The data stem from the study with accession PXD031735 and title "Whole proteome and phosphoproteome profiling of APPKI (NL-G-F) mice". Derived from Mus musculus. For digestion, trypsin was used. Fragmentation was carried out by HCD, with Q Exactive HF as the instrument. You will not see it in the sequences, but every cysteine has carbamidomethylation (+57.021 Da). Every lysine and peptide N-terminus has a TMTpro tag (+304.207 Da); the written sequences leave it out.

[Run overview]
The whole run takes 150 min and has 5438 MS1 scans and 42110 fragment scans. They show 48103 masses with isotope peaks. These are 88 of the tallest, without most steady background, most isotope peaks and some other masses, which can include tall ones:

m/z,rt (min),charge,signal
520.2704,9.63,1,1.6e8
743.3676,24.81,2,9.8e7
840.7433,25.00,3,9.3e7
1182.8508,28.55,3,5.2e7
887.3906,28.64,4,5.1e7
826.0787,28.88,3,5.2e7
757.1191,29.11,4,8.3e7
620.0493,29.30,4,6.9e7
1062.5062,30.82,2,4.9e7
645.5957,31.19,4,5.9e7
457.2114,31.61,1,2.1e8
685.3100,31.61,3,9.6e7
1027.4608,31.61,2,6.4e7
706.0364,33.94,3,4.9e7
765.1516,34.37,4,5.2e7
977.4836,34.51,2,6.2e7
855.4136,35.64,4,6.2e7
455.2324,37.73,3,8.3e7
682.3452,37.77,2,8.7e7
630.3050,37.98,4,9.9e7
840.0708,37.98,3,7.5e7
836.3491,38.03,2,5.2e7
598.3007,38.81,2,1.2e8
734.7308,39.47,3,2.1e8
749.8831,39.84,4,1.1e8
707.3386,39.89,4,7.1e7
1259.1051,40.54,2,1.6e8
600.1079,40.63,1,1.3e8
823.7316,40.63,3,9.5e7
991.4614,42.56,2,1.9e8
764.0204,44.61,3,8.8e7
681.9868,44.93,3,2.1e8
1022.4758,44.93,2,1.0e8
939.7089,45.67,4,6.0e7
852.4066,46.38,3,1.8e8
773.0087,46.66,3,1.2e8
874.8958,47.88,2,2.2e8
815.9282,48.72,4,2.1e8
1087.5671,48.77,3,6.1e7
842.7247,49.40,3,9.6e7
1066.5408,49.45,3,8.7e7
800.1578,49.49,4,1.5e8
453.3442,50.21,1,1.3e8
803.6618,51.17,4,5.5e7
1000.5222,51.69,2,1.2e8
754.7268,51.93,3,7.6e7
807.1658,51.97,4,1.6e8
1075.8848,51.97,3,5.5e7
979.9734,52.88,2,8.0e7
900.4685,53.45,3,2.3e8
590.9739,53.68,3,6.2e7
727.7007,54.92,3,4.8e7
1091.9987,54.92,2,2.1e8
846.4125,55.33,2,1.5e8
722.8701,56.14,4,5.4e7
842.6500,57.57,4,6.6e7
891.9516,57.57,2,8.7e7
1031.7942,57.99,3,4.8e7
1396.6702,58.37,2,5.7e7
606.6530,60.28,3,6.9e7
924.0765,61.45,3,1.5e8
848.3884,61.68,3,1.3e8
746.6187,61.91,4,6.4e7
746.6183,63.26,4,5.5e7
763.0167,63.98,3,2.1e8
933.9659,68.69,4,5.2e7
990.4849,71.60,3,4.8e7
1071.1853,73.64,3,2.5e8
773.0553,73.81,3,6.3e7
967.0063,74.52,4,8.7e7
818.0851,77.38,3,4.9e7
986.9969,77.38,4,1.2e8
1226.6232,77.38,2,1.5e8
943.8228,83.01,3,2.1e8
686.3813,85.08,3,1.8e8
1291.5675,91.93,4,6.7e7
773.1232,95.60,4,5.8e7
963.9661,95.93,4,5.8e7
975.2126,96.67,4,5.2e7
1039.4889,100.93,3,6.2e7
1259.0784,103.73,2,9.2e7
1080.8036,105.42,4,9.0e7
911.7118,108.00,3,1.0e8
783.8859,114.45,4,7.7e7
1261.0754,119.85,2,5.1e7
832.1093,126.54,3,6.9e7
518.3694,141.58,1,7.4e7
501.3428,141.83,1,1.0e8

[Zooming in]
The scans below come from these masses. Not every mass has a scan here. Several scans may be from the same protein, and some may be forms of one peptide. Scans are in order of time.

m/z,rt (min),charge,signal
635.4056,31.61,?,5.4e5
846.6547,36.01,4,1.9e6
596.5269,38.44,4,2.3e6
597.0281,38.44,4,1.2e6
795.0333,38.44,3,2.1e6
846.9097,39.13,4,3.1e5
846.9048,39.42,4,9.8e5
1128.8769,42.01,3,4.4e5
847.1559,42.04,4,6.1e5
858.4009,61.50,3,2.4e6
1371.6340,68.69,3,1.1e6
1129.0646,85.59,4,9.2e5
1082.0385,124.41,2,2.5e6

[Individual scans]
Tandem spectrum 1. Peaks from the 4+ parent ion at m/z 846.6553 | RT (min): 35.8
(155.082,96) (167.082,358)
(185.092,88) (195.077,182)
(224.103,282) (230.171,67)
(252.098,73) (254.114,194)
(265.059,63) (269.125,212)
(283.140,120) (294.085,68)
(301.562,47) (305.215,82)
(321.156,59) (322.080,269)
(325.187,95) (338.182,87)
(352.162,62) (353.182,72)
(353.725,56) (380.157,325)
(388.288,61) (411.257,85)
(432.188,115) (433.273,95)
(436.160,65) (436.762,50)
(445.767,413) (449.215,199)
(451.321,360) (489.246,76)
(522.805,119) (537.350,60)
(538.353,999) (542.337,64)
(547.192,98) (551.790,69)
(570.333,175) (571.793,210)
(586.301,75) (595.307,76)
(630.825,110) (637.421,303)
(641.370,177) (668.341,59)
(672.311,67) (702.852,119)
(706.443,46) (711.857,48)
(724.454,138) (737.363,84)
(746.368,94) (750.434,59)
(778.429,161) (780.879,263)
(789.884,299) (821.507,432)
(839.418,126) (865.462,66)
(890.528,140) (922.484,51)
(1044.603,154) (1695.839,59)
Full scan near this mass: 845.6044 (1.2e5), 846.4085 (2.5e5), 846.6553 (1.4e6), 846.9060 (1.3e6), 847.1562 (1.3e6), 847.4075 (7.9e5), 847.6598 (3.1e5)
Proposed sequence: GAHAHSGPT[+79.9663]SAGSSSVPSPGQPGS[+79.9663]PSVSK
Reliability: likely
Other contenders: GAHAHSGPTS[+79.9663]AGSSSVPSPGQPGS[+79.9663]PSVSK [long shot]
Too few site-determining ions to place the modification firmly.
Peak assignments, taking the likeliest candidate: 155.082 = int GP, 167.082 = int PS-H2O, 185.092 = int PS, 265.059 = int S[+79.9663]P, 283.140 = int PGQ, 305.215 = cleaved tag, 322.080 = int PGS[+79.9663], 353.725 = y4-H2O++, 411.257 = y5++, 433.273 = b2, 445.767 = y6-H3PO4++, 451.321 = y1, 522.805 = y8-H3PO4++, 538.353 = y2, 542.337 = a3, 551.790 = b9-H3PO4++, 570.333 = b3, 571.793 = y8++, 595.307 = b10-H3PO4++, 630.825 = b11-H3PO4++, 637.421 = y3, 641.370 = b4, 702.852 = b13-H3PO4++, 706.443 = y4-H2O, 724.454 = y4, 746.368 = b14-H3PO4++, 750.434 = a5, 778.429 = b5, 789.884 = b15-H3PO4++, 821.507 = y5, 839.418 = b16-H3PO4++, 865.462 = b6, 890.528 = y6-H3PO4, 922.484 = b7, 1044.603 = y8-H3PO4

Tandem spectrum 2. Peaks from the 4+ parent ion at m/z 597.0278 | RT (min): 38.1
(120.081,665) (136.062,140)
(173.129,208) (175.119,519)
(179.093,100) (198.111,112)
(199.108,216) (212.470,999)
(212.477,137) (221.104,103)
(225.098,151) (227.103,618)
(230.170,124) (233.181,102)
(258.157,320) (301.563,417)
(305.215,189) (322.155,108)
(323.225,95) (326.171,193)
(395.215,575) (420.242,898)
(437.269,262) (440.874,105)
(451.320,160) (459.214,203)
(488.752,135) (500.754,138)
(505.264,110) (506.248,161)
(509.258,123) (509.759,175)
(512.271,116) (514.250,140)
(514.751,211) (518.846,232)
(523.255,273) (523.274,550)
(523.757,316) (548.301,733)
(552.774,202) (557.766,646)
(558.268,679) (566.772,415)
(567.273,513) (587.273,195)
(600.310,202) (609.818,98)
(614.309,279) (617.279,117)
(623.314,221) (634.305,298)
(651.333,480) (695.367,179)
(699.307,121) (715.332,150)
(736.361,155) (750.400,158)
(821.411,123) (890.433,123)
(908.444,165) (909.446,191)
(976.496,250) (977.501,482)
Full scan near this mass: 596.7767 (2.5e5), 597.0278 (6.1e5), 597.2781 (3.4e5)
Proposed sequence: DQFGS[+79.9663]SHSLPEVQQHM[+15.9949]R isolated at M+2
Reliability: toss-up
Other contenders: DQFGSS[+79.9663]HSLPEVQQHM[+15.9949]R isolated at M+2 [long shot]; DQFGSSHS[+79.9663]LPEVQQHM[+15.9949]R isolated at M+2 [long shot]
Too few site-determining ions to place the modification firmly.
Peak assignments, taking the likeliest candidate: 120.081 = immonium F, 175.119 = y1, 258.157 = y2-CH4SO, 305.215 = cleaved tag, 322.155 = y2, 326.171 = int PEV, 395.215 = y3-CH4SO, 420.242 = b1, 459.214 = y3, 523.255 = b7-H3PO4++, 523.274 = y4-CH4SO, 523.757 = b7-H3PO4++ iso1, 548.301 = b2, 566.772 = b8-H3PO4++, 567.273 = b8-H3PO4++ iso1, 587.273 = y4, 623.314 = b9-H3PO4++, 651.333 = y5-CH4SO, 695.367 = b3, 715.332 = y5, 736.361 = b11-H3PO4++, 750.400 = y6-CH4SO, 821.411 = b5-H3PO4, 908.444 = b6-H3PO4, 909.446 = b6-H3PO4 iso1, 976.496 = y8-CH4SO, 977.501 = y8-CH4SO iso1

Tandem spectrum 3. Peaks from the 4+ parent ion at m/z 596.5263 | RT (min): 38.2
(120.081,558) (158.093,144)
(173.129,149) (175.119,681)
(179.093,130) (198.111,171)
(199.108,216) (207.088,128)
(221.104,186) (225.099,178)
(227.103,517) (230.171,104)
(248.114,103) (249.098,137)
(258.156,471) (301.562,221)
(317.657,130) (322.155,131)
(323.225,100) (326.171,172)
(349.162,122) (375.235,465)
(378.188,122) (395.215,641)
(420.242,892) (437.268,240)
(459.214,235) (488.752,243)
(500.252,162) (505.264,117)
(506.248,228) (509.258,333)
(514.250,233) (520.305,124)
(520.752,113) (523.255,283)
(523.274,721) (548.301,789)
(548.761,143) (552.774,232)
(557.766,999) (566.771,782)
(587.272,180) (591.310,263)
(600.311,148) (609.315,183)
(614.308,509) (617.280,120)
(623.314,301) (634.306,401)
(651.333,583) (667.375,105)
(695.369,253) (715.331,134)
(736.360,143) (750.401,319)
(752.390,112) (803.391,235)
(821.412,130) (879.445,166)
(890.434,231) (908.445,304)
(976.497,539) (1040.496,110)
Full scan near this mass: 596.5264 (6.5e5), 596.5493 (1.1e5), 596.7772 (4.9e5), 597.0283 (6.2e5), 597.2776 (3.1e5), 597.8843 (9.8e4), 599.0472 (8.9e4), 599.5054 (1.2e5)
Proposed sequence: DQFGS[+79.9663]SHSLPEVQQHM[+15.9949]R
Reliability: toss-up
Other contenders: DQFGSS[+79.9663]HSLPEVQQHM[+15.9949]R [toss-up]; DQFGSSHS[+79.9663]LPEVQQHM[+15.9949]R [long shot]
Too few site-determining ions to place the modification firmly.
Peak assignments, taking the likeliest candidate: 120.081 = immonium F, 158.093 = y1-NH3, 175.119 = y1, 258.156 = y2-CH4SO, 322.155 = y2, 326.171 = int PEV, 395.215 = y3-CH4SO, 420.242 = b1, 459.214 = y3, 488.752 = y8-CH4SO++, 520.305 = a2, 520.752 = y8++, 523.255 = b7-H3PO4++, 523.274 = y4-CH4SO, 548.301 = b2, 566.771 = b8-H3PO4++, 587.272 = y4, 623.314 = b9-H3PO4++, 651.333 = y5-CH4SO, 667.375 = a3, 695.369 = b3, 715.331 = y5, 736.360 = b11-H3PO4++, 750.401 = y6-CH4SO, 752.390 = b4, 821.412 = b5-H3PO4, 879.445 = y7-CH4SO, 908.445 = b6-H3PO4, 976.497 = y8-CH4SO, 1040.496 = y8

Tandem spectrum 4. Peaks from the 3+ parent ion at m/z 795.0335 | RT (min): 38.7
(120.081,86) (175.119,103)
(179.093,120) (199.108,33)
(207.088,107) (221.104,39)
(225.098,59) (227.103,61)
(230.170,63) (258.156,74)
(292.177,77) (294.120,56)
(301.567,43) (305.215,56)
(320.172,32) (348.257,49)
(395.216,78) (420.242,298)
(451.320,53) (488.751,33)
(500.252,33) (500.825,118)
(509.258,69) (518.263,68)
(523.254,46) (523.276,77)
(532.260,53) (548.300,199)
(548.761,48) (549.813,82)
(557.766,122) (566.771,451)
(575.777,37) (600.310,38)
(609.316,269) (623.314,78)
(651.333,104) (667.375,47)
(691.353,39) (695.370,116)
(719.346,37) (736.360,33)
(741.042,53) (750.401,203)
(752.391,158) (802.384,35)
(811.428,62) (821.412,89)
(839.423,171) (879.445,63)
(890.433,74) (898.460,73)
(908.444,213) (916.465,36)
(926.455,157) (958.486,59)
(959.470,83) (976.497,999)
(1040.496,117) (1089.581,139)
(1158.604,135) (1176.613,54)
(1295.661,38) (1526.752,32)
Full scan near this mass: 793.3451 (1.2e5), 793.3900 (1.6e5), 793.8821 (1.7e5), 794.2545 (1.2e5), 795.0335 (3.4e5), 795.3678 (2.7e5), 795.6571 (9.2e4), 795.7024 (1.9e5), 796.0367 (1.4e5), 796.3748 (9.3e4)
Proposed sequence: DQFGSSHS[+79.9663]LPEVQQHM[+15.9949]R
Reliability: near certain
Peak assignments: 120.081 = immonium F, 175.119 = y1, 258.156 = y2-CH4SO, 305.215 = cleaved tag, 395.216 = y3-CH4SO, 420.242 = b1, 523.254 = b7-H2O++, 523.276 = y4-CH4SO, 532.260 = b7++, 548.300 = b2, 566.771 = b8-H3PO4++, 623.314 = b9-H3PO4++, 651.333 = y5-CH4SO, 667.375 = a3, 695.370 = b3, 719.346 = int PEVQQH, 736.360 = b11-H3PO4++, 750.401 = y6-CH4SO, 752.391 = b4, 811.428 = a5, 821.412 = b5-H2O, 839.423 = b5, 879.445 = y7-CH4SO, 898.460 = a6, 908.444 = b6-H2O, 926.455 = b6, 976.497 = y8-CH4SO, 1040.496 = y8, 1089.581 = y9-CH4SO

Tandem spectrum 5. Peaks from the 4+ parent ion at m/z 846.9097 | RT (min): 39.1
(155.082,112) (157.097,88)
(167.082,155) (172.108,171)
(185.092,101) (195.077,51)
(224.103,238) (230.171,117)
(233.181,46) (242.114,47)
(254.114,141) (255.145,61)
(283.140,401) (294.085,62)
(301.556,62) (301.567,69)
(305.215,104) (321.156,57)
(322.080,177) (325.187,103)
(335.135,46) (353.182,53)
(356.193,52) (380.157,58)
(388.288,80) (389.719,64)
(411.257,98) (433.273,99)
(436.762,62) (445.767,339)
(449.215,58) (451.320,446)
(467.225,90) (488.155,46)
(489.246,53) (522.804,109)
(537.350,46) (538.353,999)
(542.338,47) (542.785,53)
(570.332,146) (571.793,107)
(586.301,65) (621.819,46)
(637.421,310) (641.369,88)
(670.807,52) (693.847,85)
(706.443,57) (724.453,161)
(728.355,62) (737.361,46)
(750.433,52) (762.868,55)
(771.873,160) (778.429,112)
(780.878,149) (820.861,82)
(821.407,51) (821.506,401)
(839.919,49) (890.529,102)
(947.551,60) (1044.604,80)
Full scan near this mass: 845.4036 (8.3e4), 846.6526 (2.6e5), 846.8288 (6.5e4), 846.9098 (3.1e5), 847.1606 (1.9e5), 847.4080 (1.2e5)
Proposed sequence: GAHAHSGPTSAGSSSVPS[+79.9663]PGQPGS[+79.9663]PSVSK isolated at M+1
Reliability: toss-up
Other contenders: GAHAHSGPTSAGSSS[+79.9663]VPSPGQPGS[+79.9663]PSVSK isolated at M+1 [long shot]; GAHAHSGPTSAGSS[+79.9663]SVPSPGQPGS[+79.9663]PSVSK isolated at M+1 [long shot]; GAHAHSGPTSAGS[+79.9663]SSVPSPGQPGS[+79.9663]PSVSK isolated at M+1 [long shot]
Too few site-determining ions to place the modification firmly.
Peak assignments, taking the likeliest candidate: 155.082 = int GP, 157.097 = int PS-CO, 167.082 = int PS-H2O, 185.092 = int PS, 224.103 = int SGP-H2O, 242.114 = int SGP, 283.140 = int PGQ, 305.215 = cleaved tag, 322.080 = int S[+79.9663]PG, 389.719 = b5++, 411.257 = y5++, 433.273 = b2, 445.767 = y6-H3PO4++, 451.320 = y1, 522.804 = y8-H3PO4++, 538.353 = y2, 542.338 = a3, 570.332 = b3, 571.793 = y8++, 637.421 = y3, 641.369 = b4, 706.443 = y4-H2O, 724.453 = y4, 750.433 = a5, 778.429 = b5, 821.506 = y5, 890.529 = y6-H3PO4, 947.551 = y7-H3PO4, 1044.604 = y8-H3PO4

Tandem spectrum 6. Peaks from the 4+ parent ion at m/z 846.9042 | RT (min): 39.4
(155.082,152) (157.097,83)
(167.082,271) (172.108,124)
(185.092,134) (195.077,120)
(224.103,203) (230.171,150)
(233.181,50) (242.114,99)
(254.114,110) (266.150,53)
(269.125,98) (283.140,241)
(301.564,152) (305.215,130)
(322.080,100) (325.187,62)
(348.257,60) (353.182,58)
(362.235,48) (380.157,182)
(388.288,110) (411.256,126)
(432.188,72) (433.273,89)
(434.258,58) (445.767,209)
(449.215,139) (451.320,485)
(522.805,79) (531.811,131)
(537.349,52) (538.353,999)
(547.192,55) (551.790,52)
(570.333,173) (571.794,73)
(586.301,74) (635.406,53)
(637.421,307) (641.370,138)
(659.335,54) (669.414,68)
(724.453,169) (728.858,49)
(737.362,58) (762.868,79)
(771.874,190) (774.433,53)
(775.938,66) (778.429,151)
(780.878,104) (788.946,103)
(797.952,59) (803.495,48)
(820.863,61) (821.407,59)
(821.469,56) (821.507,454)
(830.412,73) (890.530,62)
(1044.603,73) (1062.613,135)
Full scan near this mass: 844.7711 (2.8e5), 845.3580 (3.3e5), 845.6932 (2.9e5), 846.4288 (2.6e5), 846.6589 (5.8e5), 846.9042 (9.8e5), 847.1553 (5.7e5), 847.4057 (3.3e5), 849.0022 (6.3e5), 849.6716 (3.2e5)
Proposed sequence: GAHAHS[+79.9663]GPTSAGSSSVPSPGQPGS[+79.9663]PSVSK isolated at M+1
Reliability: long shot
Other contenders: GAHAHSGPT[+79.9663]SAGSSSVPSPGQPGS[+79.9663]PSVSK isolated at M+1 [long shot]; GAHAHS[+79.9663]GPTSAGSSSVPS[+79.9663]PGQPGSPSVSK isolated at M+1 [long shot]; GAHAHSGPT[+79.9663]SAGSSSVPS[+79.9663]PGQPGSPSVSK isolated at M+1 [long shot]
Too few site-determining ions to place the modification firmly.
Peak assignments, taking the likeliest candidate: 155.082 = int GP, 157.097 = int PS-CO, 167.082 = int PS-H2O, 185.092 = int PS, 224.103 = int SPG-H2O, 242.114 = int SPG, 283.140 = int PGQ, 305.215 = cleaved tag, 322.080 = int S[+79.9663]GP, 362.235 = b1, 411.256 = y5++, 433.273 = b2, 445.767 = y6-H3PO4++, 451.320 = y1, 522.805 = y8-H3PO4++, 538.353 = y2, 551.790 = b9-H3PO4++, 570.333 = b3, 571.794 = y8++, 637.421 = y3, 641.370 = b4, 659.335 = b12-H3PO4++, 724.453 = y4, 778.429 = b5, 803.495 = y5-H2O, 821.507 = y5, 890.530 = y6-H3PO4, 1044.603 = y8-H3PO4

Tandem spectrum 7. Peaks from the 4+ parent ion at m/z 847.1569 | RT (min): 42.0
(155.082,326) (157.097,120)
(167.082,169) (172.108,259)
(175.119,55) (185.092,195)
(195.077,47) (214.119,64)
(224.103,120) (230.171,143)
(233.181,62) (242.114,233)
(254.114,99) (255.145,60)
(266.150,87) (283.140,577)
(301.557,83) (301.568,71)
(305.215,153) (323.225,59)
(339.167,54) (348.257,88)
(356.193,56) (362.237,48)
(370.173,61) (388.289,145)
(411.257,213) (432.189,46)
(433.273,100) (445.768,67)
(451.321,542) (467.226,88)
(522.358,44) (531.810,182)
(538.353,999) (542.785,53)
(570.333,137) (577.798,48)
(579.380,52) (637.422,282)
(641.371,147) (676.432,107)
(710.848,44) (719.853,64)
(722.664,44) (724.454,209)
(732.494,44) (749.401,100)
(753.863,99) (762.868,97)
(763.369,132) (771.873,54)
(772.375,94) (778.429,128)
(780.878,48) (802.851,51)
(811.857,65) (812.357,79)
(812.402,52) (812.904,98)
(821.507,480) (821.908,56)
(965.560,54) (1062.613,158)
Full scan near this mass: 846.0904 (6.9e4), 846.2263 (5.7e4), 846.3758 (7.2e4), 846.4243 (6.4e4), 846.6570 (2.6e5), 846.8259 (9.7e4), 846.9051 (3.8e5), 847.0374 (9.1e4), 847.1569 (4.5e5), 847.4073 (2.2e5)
Proposed sequence: GAHAHSGPTSAGSSS[+79.9663]VPS[+79.9663]PGQPGSPSVSK isolated at M+2
Reliability: long shot
Other contenders: GAHAHSGPTSAGSS[+79.9663]SVPS[+79.9663]PGQPGSPSVSK isolated at M+2 [long shot]; GAHAHSGPTSAGS[+79.9663]SSVPS[+79.9663]PGQPGSPSVSK isolated at M+2 [long shot]; GAHAHSGPTS[+79.9663]AGSSSVPS[+79.9663]PGQPGSPSVSK isolated at M+2 [long shot]
Too few site-determining ions to place the modification firmly.
Peak assignments, taking the likeliest candidate: 155.082 = int GP, 157.097 = int SP-CO, 167.082 = int SP-H2O, 185.092 = int SP, 224.103 = int SGP-H2O, 242.114 = int SGP, 283.140 = int PGQ, 305.215 = cleaved tag, 339.167 = int PGSP, 362.237 = b1, 370.173 = int QPGS, 411.257 = y5++, 433.273 = b2, 445.768 = y6-H2O++, 451.321 = y1, 531.810 = y8++, 538.353 = y2, 570.333 = b3, 637.422 = y3, 641.371 = b4, 724.454 = y4, 778.429 = b5, 821.507 = y5, 965.560 = y7, 1062.613 = y8

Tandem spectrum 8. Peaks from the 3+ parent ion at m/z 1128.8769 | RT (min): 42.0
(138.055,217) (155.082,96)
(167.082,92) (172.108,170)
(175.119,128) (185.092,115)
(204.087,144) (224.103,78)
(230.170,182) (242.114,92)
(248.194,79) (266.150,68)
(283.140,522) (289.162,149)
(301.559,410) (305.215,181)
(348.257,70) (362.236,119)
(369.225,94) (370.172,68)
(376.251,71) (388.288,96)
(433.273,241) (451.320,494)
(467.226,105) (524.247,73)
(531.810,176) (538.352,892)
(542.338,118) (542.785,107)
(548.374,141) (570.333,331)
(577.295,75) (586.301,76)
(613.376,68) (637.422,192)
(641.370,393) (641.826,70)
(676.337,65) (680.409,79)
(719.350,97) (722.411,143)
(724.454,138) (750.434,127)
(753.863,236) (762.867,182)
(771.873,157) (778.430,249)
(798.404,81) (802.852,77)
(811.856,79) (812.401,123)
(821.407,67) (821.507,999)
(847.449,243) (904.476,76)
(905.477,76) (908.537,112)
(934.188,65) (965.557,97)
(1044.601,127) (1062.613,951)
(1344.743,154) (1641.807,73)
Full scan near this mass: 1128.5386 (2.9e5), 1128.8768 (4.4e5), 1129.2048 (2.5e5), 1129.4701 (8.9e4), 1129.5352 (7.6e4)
Proposed sequence: GAHAHS[+79.9663]GPTSAGSSSVPS[+79.9663]PGQPGSPSVSK isolated at M+1
Reliability: long shot
Other contenders: GAHAHSGPTSAGSS[+79.9663]SVPS[+79.9663]PGQPGSPSVSK isolated at M+1 [long shot]; GAHAHSGPTSAGSSS[+79.9663]VPS[+79.9663]PGQPGSPSVSK isolated at M+1 [long shot]; GAHAHSGPTSAGS[+79.9663]SSVPS[+79.9663]PGQPGSPSVSK isolated at M+1 [long shot]
Too few site-determining ions to place the modification firmly.
Peak assignments, taking the likeliest candidate: 155.082 = int GP, 167.082 = int SP-H2O, 185.092 = int SP, 224.103 = int PGS-H2O, 242.114 = int PGS, 283.140 = int PGQ, 305.215 = cleaved tag, 362.236 = b1, 370.172 = int QPGS, 433.273 = b2, 451.320 = y1, 524.247 = int PGQPGS, 531.810 = y8++, 538.352 = y2, 542.338 = a3, 570.333 = b3, 613.376 = a4, 637.422 = y3, 641.370 = b4, 724.454 = y4, 750.434 = a5, 778.430 = b5, 821.507 = y5, 847.449 = b6-H3PO4, 904.476 = b7-H3PO4, 905.477 = b7-H3PO4 iso1, 908.537 = y6, 965.557 = y7, 1044.601 = y8-H2O, 1062.613 = y8, 1344.743 = y11

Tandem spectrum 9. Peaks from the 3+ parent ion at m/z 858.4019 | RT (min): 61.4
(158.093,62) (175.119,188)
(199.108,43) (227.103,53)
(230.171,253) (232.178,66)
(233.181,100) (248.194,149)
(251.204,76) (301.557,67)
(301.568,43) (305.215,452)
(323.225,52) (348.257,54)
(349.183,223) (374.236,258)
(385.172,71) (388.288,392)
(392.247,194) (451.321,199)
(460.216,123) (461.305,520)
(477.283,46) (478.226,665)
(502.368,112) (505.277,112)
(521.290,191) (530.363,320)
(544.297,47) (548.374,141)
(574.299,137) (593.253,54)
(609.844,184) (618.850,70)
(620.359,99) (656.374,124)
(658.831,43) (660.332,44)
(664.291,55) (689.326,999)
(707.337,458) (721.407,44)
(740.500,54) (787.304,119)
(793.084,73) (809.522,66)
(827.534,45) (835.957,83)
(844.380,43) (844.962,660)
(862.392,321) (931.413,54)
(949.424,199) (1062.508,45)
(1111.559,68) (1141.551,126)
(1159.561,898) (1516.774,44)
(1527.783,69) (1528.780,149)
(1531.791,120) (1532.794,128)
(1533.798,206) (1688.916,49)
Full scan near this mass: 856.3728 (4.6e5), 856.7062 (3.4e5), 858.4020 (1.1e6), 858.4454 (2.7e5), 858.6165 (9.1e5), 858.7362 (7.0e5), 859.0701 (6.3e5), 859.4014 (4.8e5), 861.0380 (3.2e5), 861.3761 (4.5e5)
Proposed sequence: S[+79.9663]MS[+79.9663]DPKPLSPTADESSR
Reliability: near certain
Peak assignments: 158.093 = y1-NH3, 175.119 = y1, 305.215 = cleaved tag, 349.183 = y3, 385.172 = int PTAD, 460.216 = y4-H2O, 478.226 = y4, 505.277 = b2-H3PO4, 593.253 = y5, 658.831 = b6-H3PO4++, 664.291 = y6, 740.500 = int PKPL, 787.304 = b4-H3PO4, 827.534 = int PKPLS, 835.957 = y13-H2O++, 844.380 = y8-H2O, 844.962 = y13++, 862.392 = y8, 931.413 = y9-H2O, 949.424 = y9, 1062.508 = y10, 1141.551 = y11-H2O, 1159.561 = y11, 1688.916 = y13

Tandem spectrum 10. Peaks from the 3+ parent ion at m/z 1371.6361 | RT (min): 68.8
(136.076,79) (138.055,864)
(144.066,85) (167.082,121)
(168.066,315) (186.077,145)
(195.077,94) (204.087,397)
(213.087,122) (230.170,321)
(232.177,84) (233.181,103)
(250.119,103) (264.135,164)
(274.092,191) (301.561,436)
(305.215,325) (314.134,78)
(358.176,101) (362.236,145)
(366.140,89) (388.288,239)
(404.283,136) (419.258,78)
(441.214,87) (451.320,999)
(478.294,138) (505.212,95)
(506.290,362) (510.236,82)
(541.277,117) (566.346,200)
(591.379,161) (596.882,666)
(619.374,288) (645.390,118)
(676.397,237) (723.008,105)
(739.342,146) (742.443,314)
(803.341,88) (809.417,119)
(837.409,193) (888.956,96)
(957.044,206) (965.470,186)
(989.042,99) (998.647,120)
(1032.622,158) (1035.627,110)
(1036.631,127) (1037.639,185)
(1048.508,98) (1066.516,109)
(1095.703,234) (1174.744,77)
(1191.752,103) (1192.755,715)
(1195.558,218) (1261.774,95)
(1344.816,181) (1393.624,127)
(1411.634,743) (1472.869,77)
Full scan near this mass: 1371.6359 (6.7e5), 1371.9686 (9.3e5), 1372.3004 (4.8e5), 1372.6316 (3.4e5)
Proposed sequence: GGSLGCQTETDPDTQS[+79.9663]PPYM[+15.9949]GATS[+79.9663]PPKDK isolated at M+2
Reliability: long shot
Other contenders: GGSLGCQTETDPDTQSPPY[+79.9663]M[+15.9949]GATS[+79.9663]PPKDK isolated at M+2 [long shot]; GGSLGCQTETDPDT[+79.9663]QSPPYM[+15.9949]GATS[+79.9663]PPKDK isolated at M+2 [long shot]; GGSLGCQTET[+79.9663]DPDTQSPPYM[+15.9949]GATS[+79.9663]PPKDK isolated at M+2 [long shot]
Too few site-determining ions to place the modification firmly.
Peak assignments, taking the likeliest candidate: 136.076 = immonium Y, 305.215 = cleaved tag, 314.134 = int TDP, 358.176 = int PPY, 362.236 = b1, 419.258 = b2, 451.320 = y1, 478.294 = a3, 505.212 = int PPYM[+15.9949], 506.290 = b3, 566.346 = y2, 591.379 = a4, 596.882 = y5++, 619.374 = b4, 645.390 = int PKD, 676.397 = b5, 742.443 = int PPKD, 998.647 = y3, 1048.508 = b8-NH3, 1095.703 = y4, 1174.744 = y5-H2O, 1192.755 = y5, 1261.774 = y6-H3PO4, 1393.624 = b11-NH3

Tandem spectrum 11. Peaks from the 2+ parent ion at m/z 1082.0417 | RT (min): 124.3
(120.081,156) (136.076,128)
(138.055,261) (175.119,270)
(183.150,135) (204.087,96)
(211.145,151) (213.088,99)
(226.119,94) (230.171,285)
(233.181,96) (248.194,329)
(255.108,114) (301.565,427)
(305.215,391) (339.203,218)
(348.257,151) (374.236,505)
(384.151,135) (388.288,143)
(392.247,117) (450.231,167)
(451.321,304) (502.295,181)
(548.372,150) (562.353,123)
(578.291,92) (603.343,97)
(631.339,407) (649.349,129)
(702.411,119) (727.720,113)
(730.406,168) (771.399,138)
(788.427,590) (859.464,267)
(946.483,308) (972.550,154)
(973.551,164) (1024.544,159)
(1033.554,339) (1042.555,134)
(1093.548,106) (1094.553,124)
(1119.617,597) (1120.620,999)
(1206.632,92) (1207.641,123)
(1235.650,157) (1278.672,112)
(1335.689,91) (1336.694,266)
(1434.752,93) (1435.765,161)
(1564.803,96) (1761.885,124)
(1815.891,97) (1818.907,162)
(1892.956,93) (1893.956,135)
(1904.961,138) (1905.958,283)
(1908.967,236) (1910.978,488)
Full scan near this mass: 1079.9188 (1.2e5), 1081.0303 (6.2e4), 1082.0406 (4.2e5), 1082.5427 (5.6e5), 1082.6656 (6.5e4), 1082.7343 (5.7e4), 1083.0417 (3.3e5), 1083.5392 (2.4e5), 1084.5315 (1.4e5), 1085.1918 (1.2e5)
Proposed sequence: S[+79.9663]QEVTDFLAPLQTSSR
Reliability: near certain
Peak assignments: 120.081 = immonium F, 175.119 = y1, 305.215 = cleaved tag, 339.203 = int PLQ, 450.231 = y4, 502.295 = b2-H3PO4, 578.291 = y5, 631.339 = b3-H3PO4, 730.406 = b4-H3PO4, 771.399 = y7-NH3, 788.427 = y7, 859.464 = y8, 946.483 = b6-H3PO4, 972.550 = y9, 973.551 = y9 iso1, 1093.548 = b7-H3PO4, 1094.553 = b7-H3PO4 iso1, 1119.617 = y10, 1206.632 = b8-H3PO4, 1207.641 = b8-H3PO4 iso1, 1335.689 = y12, 1434.752 = y13, 1435.765 = y13 iso1

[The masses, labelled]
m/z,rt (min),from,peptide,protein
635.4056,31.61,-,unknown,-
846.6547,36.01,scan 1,GAHAHSGPT[+79.9663]SAGSSSVPSPGQPGS[+79.9663]PSVSK (site uncertain),Pclo
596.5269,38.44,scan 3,DQFGS[+79.9663]SHSLPEVQQHM[+15.9949]R (site uncertain),Pclo
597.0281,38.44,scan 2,DQFGS[+79.9663]SHSLPEVQQHM[+15.9949]R isolated at M+2 (site uncertain),Pclo
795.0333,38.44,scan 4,DQFGSSHS[+79.9663]LPEVQQHM[+15.9949]R,Pclo
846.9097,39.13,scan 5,GAHAHSGPTSAGSSSVPS[+79.9663]PGQPGS[+79.9663]PSVSK isolated at M+1 (only a guess),"Pclo, if the peptide is right"
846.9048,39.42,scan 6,GAHAHS[+79.9663]GPTSAGSSSVPSPGQPGS[+79.9663]PSVSK isolated at M+1 (only a guess),"Pclo, if the peptide is right"
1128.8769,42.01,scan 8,GAHAHS[+79.9663]GPTSAGSSSVPS[+79.9663]PGQPGSPSVSK isolated at M+1 (only a guess),"Pclo, if the peptide is right"
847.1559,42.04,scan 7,GAHAHSGPTSAGSSS[+79.9663]VPS[+79.9663]PGQPGSPSVSK isolated at M+2 (only a guess),"Pclo, if the peptide is right"
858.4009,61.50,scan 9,S[+79.9663]MS[+79.9663]DPKPLSPTADESSR,Pclo
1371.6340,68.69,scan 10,GGSLGCQTETDPDTQS[+79.9663]PPYM[+15.9949]GATS[+79.9663]PPKDK isolated at M+2 (only a guess),"Pclo, if the peptide is right"
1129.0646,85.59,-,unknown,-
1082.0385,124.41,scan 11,S[+79.9663]QEVTDFLAPLQTSSR,Pclo

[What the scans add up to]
- Scans 1, 2, 3, 4, 9 and 11: 4 peptides of Protein piccolo (Pclo, Q9QYX7). These scans cover residues 3608-3624, 4016-4031, 4318-4334 and 4575-4603 of its 5068 residues. Scans 5, 6, 7, 8 and 10 may belong here too.